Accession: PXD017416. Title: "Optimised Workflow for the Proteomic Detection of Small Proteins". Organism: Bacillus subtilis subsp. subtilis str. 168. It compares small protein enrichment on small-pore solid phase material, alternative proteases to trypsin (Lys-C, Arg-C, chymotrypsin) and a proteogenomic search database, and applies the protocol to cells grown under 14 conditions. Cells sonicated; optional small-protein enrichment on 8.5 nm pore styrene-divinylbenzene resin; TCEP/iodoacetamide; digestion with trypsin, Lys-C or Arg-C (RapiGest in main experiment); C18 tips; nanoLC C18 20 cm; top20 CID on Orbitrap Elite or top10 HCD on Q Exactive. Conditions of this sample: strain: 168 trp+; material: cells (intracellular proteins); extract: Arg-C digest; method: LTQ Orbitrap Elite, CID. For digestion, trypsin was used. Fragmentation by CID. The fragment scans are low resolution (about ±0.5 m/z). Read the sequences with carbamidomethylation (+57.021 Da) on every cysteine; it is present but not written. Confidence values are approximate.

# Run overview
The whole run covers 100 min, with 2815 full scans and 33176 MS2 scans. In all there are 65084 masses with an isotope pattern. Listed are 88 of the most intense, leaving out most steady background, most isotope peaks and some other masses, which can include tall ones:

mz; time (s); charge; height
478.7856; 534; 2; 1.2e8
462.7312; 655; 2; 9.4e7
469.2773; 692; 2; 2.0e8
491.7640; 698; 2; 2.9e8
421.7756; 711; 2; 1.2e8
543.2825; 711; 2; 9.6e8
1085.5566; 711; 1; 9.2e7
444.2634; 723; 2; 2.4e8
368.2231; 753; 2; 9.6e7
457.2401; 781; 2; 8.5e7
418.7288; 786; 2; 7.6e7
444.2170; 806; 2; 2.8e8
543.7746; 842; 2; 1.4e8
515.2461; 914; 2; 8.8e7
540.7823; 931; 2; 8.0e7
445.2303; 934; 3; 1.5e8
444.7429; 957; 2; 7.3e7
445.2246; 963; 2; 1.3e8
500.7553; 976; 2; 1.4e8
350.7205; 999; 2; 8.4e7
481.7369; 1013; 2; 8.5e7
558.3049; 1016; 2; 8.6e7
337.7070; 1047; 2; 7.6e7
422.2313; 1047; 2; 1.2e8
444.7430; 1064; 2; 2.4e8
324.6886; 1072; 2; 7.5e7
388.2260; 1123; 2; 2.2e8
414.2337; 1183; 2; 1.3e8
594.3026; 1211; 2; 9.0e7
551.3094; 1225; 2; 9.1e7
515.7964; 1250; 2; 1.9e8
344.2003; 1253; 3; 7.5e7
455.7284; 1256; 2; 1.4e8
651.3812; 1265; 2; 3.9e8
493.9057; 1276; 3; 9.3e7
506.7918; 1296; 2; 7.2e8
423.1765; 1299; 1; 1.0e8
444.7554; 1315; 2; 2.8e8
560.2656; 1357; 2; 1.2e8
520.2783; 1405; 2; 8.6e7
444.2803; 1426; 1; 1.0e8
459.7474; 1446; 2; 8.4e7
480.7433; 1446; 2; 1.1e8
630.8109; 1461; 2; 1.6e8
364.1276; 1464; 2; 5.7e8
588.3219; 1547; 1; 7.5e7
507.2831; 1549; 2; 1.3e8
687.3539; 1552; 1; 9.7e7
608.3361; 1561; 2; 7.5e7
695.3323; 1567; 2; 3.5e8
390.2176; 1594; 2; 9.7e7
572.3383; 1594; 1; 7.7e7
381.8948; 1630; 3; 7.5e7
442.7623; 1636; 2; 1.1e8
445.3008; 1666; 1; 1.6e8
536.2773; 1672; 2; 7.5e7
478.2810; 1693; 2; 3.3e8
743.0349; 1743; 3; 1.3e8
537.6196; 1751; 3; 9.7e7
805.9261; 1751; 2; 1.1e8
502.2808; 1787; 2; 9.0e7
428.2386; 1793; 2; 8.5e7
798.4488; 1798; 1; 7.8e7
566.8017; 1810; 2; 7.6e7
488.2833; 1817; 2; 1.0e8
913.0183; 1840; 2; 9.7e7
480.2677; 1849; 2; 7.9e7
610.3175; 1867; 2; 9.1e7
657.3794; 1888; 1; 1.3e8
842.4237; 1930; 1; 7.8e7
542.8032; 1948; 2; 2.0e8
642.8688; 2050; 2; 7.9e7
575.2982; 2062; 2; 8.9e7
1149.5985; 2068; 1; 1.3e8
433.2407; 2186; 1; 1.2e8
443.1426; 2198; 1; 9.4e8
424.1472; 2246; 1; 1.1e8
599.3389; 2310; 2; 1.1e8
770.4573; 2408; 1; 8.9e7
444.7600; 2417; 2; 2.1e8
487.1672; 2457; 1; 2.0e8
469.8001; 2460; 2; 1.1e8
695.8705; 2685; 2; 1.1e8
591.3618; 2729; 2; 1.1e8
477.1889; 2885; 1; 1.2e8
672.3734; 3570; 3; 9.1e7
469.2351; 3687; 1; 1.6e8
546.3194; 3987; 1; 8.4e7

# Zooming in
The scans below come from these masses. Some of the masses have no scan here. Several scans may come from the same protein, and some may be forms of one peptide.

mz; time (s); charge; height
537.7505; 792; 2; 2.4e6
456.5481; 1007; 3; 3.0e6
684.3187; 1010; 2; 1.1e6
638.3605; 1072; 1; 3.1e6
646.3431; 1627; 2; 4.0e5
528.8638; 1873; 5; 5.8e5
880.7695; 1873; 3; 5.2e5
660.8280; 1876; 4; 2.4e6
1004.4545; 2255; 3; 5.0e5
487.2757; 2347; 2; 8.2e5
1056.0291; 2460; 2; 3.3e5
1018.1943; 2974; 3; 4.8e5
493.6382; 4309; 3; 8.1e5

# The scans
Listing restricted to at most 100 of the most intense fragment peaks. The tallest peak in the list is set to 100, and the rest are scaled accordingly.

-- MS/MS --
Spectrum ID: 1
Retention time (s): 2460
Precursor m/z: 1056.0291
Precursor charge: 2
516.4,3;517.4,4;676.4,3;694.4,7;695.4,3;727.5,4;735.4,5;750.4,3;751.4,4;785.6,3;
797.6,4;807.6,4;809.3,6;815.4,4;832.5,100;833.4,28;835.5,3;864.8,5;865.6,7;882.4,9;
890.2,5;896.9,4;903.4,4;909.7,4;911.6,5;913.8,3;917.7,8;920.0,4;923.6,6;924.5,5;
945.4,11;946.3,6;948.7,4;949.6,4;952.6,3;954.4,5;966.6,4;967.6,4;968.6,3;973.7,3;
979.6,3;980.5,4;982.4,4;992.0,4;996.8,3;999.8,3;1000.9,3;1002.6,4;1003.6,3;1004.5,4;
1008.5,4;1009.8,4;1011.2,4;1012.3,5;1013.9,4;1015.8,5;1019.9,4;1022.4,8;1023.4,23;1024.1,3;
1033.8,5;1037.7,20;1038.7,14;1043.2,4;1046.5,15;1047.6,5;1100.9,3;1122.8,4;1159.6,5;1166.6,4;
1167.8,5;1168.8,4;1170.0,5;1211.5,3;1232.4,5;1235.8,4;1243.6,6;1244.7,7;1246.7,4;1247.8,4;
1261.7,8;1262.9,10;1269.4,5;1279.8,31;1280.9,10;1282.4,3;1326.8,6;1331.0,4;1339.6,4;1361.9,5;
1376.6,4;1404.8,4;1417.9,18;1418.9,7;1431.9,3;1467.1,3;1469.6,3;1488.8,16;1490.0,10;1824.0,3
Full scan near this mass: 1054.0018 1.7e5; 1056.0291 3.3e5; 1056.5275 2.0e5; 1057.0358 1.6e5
Fragment matches: 735.4 is y6, 832.5 is y7, 945.4 is y8, 1046.5 is y9, 1159.6 is y10, 1246.7 is y11, 1417.9 is y13, 1488.8 is y14, 694.4 is b6, 751.4 is b7, 865.6 is b8, 952.6 is b9, 1166.6 is b11, 1279.8 is b12, 1376.6 is b13, 676.4 is b6-H2O, 1261.7 is b12-H2O, 1262.9 is b12-NH3, 1037.7 is a10, 695.4 is b6 13C, 833.4 is y7 13C, 946.3 is y8 13C, 1247.8 is y11 13C, 1280.9 is b12 13C, 1418.9 is y13 13C, 1490.0 is y14 13C
ID: TYTEKAGNSITIPGFLENR
Confidence in the match: highly likely

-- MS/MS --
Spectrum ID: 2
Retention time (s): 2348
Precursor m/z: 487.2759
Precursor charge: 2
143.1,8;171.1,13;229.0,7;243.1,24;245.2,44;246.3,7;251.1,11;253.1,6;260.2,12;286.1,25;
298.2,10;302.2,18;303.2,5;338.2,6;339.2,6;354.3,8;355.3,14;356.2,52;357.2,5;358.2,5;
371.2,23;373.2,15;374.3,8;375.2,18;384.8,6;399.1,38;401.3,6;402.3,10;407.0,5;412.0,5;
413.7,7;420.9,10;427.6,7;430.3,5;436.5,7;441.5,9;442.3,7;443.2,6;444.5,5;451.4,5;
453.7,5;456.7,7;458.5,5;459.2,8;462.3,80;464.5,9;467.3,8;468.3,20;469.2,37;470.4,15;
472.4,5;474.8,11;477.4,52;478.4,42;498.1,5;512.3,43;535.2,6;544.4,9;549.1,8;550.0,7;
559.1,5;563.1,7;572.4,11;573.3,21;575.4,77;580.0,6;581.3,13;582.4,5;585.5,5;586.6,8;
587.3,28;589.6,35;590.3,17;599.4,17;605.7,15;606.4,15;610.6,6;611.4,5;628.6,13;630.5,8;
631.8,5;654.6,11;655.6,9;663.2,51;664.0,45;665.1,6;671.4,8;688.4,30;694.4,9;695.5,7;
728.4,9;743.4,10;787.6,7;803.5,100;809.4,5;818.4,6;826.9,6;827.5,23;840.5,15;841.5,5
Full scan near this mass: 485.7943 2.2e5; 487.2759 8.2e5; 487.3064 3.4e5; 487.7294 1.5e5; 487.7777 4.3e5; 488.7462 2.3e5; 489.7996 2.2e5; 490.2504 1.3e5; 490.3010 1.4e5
Fragment matches: 375.2 is y3, 462.3 is y4, 575.4 is y5, 688.4 is y6, 803.5 is y7, 402.3 is y7^2+, 171.1 is b2, 286.1 is b3, 512.3 is b5, 599.4 is b6, 728.4 is b7, 827.5 is b8, 671.4 is y6-NH3, 581.3 is b6-H2O, 809.4 is b8-H2O, 143.1 is a2, 371.2 is a4, 582.4 is b6-H2O 13C
ID: GLDLISEVK
Confidence in the match: highly likely

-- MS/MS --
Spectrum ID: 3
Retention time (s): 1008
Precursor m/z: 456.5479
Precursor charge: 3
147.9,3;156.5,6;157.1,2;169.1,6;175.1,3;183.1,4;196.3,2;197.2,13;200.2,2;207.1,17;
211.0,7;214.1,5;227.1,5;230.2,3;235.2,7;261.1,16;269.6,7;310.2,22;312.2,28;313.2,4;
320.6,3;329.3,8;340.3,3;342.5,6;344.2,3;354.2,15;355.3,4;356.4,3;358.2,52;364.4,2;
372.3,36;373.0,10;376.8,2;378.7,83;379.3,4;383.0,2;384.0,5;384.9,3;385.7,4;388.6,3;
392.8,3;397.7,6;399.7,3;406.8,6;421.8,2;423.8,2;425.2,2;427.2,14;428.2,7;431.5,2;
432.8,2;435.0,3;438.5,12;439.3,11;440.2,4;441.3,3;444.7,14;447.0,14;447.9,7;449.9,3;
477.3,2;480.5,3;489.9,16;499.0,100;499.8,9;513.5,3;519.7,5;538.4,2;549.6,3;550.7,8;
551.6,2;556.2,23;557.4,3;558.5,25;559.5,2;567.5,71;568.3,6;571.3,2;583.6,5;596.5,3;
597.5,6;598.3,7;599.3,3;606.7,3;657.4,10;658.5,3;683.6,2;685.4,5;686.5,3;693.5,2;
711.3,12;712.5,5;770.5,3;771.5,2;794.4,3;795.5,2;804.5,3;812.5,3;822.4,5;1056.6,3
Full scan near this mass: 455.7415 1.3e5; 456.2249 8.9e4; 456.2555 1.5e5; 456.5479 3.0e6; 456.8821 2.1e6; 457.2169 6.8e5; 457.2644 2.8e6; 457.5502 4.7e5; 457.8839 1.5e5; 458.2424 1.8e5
Fragment matches: 175.1 is y1, 312.2 is y2, 427.2 is y3, 556.2 is y4, 657.4 is y5, 329.3 is y5^2+, 770.5 is y6, 385.7 is y6^2+, 499.0 is y8^2+, 567.5 is y9^2+, 378.7 is y9^3+, 372.3 is b3, 598.3 is b5, 711.3 is b6, 812.5 is b7, 489.9 is y8-H2O^2+, 558.5 is y9-H2O^2+, 354.2 is b3-H2O, 207.1 is a2, 355.3 is b3-H2O 13C, 557.4 is y4 13C, 599.3 is b5 13C, 658.5 is y5 13C, 712.5 is b6 13C
ID: SFHPELTEDHR
Confidence in the match: almost certain

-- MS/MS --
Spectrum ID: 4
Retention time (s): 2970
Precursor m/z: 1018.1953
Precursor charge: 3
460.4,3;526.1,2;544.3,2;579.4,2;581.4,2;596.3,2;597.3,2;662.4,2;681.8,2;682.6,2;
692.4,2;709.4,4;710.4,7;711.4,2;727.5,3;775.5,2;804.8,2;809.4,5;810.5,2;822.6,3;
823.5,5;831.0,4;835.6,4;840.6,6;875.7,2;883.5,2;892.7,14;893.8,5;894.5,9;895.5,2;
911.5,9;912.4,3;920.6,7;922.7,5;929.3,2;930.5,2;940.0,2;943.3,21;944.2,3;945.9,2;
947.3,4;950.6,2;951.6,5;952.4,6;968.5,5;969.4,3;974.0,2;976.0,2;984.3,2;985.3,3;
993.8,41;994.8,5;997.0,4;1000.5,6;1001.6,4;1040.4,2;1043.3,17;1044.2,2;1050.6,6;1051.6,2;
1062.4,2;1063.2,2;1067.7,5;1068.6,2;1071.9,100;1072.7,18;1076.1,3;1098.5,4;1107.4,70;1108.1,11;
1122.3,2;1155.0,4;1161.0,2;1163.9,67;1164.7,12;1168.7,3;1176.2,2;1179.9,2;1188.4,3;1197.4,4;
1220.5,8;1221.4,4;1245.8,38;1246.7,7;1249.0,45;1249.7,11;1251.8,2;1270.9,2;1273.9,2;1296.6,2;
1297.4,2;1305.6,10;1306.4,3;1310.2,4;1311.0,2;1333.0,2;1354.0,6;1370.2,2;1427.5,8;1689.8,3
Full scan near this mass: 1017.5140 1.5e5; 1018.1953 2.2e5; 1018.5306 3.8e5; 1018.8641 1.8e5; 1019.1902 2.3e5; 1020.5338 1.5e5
Fragment matches: 835.6 is y15^2+, 892.7 is y16^2+, 943.3 is y17^2+, 993.8 is y18^2+, 1043.3 is y19^2+, 1071.9 is y20^2+, 1107.4 is y21^2+, 1163.9 is y22^2+, 1220.5 is y23^2+, 1249.0 is y24^2+, 1305.6 is y25^2+, 727.5 is b7, 840.6 is b8, 911.5 is b9, 968.5 is b10, 1067.7 is b11, 1168.7 is b12, 596.3 is b6-H2O, 709.4 is b7-H2O, 710.4 is b7-NH3, 823.5 is b8-NH3, 894.5 is b9-NH3, 1050.6 is b11-NH3, 711.4 is b7-NH3 13C, 895.5 is b9-NH3 13C, 912.4 is b9 13C, 969.4 is b10 13C, 1051.6 is b11-NH3 13C, 1068.6 is b11 13C
ID: EANELGILAGVTTNPSLVAKEANVSFHDR
Confidence in the match: almost certain

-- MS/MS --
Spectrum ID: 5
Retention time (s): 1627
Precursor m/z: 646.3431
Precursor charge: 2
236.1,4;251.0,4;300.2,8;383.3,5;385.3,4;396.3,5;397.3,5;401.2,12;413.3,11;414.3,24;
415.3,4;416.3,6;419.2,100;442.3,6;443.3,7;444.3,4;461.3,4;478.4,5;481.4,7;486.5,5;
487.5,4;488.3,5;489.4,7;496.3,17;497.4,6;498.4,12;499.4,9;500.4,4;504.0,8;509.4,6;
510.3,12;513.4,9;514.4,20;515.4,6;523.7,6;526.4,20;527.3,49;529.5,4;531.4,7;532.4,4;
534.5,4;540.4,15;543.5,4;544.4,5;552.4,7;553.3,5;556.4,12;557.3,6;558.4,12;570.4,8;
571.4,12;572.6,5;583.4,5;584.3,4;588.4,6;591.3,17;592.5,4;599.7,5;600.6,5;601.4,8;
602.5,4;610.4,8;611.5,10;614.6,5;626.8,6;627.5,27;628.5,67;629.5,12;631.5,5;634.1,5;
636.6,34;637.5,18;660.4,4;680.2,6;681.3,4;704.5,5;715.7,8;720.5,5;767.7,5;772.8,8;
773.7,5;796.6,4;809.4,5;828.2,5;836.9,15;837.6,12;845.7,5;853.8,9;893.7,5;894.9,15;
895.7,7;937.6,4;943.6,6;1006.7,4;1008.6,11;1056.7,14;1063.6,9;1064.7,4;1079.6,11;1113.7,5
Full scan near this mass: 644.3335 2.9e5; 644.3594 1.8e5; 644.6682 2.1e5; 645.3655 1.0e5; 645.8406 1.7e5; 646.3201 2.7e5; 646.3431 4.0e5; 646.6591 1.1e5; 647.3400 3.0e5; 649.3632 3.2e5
Fragment matches: 236.1 is y2, 496.3 is y4, 809.4 is y7, 937.6 is y8, 1008.6 is y9, 1079.6 is y10, 540.4 is y10^2+, 611.5 is b6, 796.6 is b8, 943.6 is b9, 1056.7 is b10, 1113.7 is b11, 497.4 is y4 13C
ID: IVAAKQGQFLGC
Confidence in the match: highly likely

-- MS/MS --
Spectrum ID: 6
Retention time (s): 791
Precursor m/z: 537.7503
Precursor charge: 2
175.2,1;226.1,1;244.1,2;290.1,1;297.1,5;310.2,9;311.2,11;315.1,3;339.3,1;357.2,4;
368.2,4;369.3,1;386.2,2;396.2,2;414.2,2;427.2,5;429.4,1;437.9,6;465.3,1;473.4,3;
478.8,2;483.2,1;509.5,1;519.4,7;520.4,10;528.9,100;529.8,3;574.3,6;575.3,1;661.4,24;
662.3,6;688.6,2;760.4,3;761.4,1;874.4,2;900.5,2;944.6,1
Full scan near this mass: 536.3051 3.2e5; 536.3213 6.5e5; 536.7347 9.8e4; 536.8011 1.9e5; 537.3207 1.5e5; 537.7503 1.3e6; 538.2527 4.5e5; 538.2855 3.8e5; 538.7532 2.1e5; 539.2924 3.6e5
Fragment matches: 175.2 is y1, 290.1 is y2, 427.2 is y3, 574.3 is y4, 661.4 is y5, 760.4 is y6, 874.4 is y7, 437.9 is y7^2+, 315.1 is b3, 414.2 is b4, 900.5 is b8, 297.1 is b3-H2O, 386.2 is a4, 528.9 is p-H2O^2+, 575.3 is y4 13C, 662.3 is y5 13C, 761.4 is y6 13C
ID: EANVSFHDR
Confidence in the match: almost certain

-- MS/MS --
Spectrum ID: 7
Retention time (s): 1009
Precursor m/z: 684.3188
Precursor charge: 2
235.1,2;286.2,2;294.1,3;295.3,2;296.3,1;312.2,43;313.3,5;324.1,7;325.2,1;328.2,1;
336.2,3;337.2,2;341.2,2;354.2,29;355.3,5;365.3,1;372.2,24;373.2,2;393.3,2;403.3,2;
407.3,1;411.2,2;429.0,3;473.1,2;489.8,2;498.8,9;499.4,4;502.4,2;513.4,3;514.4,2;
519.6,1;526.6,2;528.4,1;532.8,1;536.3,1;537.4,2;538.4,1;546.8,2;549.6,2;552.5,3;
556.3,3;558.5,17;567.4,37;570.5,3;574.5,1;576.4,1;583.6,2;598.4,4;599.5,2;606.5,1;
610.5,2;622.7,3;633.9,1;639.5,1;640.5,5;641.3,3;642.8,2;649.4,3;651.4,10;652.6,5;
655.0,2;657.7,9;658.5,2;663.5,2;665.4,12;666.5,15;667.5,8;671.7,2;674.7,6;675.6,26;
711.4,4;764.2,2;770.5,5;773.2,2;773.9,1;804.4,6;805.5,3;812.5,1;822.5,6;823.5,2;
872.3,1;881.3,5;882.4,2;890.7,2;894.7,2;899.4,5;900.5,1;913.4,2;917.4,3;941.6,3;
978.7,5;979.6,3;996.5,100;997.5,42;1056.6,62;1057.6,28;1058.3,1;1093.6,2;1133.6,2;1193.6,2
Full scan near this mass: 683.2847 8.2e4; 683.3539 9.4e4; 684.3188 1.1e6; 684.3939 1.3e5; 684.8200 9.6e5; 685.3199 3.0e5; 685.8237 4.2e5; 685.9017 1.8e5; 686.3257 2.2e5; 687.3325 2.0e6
Same neutral mass as scan 3, at another charge and at about the same time. Shared peaks include that scan's b3, b5, b6, y2, y4, y6, y8^2+ and y9^2+.
Fragment matches: 312.2 is y2, 556.3 is y4, 770.5 is y6, 899.4 is y7, 996.5 is y8, 498.8 is y8^2+, 1133.6 is y9, 567.4 is y9^2+, 235.1 is b2, 372.2 is b3, 598.4 is b5, 711.4 is b6, 941.6 is b8, 1056.6 is b9, 1193.6 is b10, 294.1 is y2-H2O, 558.5 is y9-H2O^2+, 354.2 is b3-H2O, 675.6 is p-H2O^2+, 355.3 is b3-H2O 13C, 373.2 is b3 13C, 599.5 is b5 13C, 900.5 is y7 13C, 997.5 is y8 13C, 1057.6 is b9 13C
ID: SFHPELTEDHR
Confidence in the match: almost certain

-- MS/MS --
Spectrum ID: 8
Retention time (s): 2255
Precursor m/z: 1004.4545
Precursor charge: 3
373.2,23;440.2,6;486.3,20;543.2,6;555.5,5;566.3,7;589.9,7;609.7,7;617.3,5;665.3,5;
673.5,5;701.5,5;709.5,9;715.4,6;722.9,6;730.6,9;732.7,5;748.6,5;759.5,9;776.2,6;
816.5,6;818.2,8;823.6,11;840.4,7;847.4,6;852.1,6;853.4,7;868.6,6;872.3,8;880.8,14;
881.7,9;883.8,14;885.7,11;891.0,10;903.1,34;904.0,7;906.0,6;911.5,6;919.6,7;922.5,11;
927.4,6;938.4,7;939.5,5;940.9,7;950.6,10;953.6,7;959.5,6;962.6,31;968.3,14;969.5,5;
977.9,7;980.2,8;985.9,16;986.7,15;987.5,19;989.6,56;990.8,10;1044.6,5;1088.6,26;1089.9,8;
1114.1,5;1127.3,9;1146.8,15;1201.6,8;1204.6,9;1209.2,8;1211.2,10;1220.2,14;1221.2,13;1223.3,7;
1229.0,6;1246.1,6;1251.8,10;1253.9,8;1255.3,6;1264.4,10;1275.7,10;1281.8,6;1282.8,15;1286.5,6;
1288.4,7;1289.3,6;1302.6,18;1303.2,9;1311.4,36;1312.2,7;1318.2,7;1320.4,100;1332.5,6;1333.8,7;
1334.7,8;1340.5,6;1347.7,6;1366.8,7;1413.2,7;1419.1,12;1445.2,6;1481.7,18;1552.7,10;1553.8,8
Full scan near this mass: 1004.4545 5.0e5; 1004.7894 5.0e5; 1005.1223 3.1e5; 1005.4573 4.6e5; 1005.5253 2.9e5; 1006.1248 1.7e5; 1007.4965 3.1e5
Fragment matches: 373.2 is y3, 486.3 is y4, 759.5 is y7, 989.6 is y9, 1088.6 is y10, 1251.8 is y11, 1366.8 is y12, 1481.7 is y13, 1552.7 is y14, 1229.0 is y22^2+, 847.4 is b7, 1204.6 is b10, 1275.7 is b11, 730.6 is b13^2+, 823.6 is b15^2+, 1127.3 is b20^2+, 1320.4 is b24^2+, 1419.1 is b26^2+, 1211.2 is b22-H2O^2+, 1311.4 is b24-H2O^2+, 962.6 is b17^2+ or b8, 1220.2 is b22^2+ or y22-H2O^2+, 990.8 is y9 13C, 1553.8 is y14 13C
ID: KAQNLYEDQNAALADDYVDDGESLPTR
Confidence in the match: highly likely

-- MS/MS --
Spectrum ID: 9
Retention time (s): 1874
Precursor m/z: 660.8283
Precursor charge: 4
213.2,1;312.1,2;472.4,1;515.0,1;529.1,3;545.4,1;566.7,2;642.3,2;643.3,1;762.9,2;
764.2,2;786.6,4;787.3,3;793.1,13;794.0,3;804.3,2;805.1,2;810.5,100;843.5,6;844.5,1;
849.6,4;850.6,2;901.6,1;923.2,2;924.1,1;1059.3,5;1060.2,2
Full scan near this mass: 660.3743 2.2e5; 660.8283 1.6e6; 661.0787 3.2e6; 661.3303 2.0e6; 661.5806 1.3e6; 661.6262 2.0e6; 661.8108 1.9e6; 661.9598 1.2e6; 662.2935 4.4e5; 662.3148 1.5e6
Fragment matches: 312.1 is y2, 793.1 is y13^2+, 849.6 is y14^2+, 762.9 is y19^3+, 786.6 is y20^3+, 810.5 is y21^3+
ID: IVAAKQGQFLGCSFHPELTEDHR
Confidence in the match: highly likely

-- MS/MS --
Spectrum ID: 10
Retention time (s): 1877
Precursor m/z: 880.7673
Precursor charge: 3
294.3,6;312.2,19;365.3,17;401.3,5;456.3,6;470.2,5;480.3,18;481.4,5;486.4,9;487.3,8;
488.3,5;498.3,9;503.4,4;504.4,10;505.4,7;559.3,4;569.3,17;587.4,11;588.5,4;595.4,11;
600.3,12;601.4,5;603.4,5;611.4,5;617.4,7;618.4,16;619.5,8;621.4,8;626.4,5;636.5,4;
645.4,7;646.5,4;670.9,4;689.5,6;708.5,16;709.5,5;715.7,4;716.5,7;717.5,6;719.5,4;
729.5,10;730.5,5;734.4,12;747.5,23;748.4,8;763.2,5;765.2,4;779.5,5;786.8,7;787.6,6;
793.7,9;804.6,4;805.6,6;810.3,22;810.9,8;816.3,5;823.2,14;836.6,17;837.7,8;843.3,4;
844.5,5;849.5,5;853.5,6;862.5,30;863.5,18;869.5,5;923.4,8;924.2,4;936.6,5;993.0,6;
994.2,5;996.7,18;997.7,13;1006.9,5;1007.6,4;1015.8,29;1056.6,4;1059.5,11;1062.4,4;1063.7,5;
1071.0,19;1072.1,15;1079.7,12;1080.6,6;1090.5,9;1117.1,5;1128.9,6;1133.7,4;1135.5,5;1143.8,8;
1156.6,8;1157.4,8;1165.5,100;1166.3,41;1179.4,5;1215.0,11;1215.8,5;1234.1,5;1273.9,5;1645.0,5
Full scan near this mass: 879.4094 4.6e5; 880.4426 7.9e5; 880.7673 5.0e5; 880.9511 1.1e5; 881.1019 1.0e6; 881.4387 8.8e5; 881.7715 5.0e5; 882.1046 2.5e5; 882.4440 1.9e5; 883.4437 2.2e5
Same neutral mass as scan 9, in a different charge state and at about the same time. Recurring here: that scan's y2, y14^2+ and y21^3+.
Fragment matches: 312.2 is y2, 996.7 is y8, 1133.7 is y9, 849.5 is y14^2+, 1015.8 is y17^2+, 1079.7 is y18^2+, 1143.8 is y19^2+, 1215.0 is y21^2+, 810.3 is y21^3+, 611.4 is b6, 1056.6 is b10, 1645.0 is b15, 823.2 is b15^2+, 1165.5 is b21^2+, 779.5 is b8-NH3, 862.5 is b16-H2O^2+, 1071.0 is y18-NH3^2+ or y18-H2O^2+, 997.7 is y8 13C
ID: IVAAKQGQFLGCSFHPELTEDHR
Confidence in the match: almost certain

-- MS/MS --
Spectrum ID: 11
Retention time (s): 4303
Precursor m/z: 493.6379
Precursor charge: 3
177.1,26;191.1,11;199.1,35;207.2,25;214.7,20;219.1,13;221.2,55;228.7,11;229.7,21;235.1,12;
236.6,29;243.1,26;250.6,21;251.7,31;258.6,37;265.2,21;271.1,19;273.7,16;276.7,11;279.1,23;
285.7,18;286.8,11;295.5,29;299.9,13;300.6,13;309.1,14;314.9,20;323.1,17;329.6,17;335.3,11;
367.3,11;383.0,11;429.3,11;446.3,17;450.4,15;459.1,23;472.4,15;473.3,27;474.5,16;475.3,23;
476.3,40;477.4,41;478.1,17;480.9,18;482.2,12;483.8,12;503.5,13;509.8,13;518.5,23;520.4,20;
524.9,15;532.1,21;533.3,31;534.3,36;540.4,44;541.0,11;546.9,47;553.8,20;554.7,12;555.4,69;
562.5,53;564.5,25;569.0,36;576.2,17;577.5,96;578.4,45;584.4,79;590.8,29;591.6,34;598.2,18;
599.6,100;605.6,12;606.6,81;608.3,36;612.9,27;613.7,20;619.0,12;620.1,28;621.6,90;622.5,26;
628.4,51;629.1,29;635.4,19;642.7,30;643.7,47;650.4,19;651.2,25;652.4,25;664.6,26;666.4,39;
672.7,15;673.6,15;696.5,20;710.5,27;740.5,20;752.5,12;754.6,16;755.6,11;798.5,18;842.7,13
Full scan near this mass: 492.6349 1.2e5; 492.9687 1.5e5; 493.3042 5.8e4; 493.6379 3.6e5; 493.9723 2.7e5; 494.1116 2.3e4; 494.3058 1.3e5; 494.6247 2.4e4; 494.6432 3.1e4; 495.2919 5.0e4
Fragment matches: none made
ID: no reliable match

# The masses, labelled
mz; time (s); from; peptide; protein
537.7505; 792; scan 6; EANVSFHDR; tal
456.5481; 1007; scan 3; SFHPELTEDHR; pdxT
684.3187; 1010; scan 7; SFHPELTEDHR; pdxT
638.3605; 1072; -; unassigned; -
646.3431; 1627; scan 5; IVAAKQGQFLGC; pdxT
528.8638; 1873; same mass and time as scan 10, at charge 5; IVAAKQGQFLGCSFHPELTEDHR; pdxT
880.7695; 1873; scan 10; IVAAKQGQFLGCSFHPELTEDHR; pdxT
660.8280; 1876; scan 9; IVAAKQGQFLGCSFHPELTEDHR; pdxT
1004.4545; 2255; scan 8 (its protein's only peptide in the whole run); KAQNLYEDQNAALADDYVDDGESLPTR; ypbE (rests on one peptide)
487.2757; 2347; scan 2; GLDLISEVK; tal
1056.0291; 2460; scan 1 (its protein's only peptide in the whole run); TYTEKAGNSITIPGFLENR; putP (rests on one peptide)
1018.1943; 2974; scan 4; EANELGILAGVTTNPSLVAKEANVSFHDR; tal
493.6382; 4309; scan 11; unassigned; -

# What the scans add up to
- Scans 2, 4 and 6: 3 peptides of Transaldolase (tal, P19669). These scans cover residues 15-43 and 141-149 of its 212 residues.
- Scans 3, 5, 7, 9 and 10: 3 peptides of Pyridoxal 5'-phosphate synthase subunit PdxT (pdxT, P37528). These scans cover residues 156-178 of its 196 residues.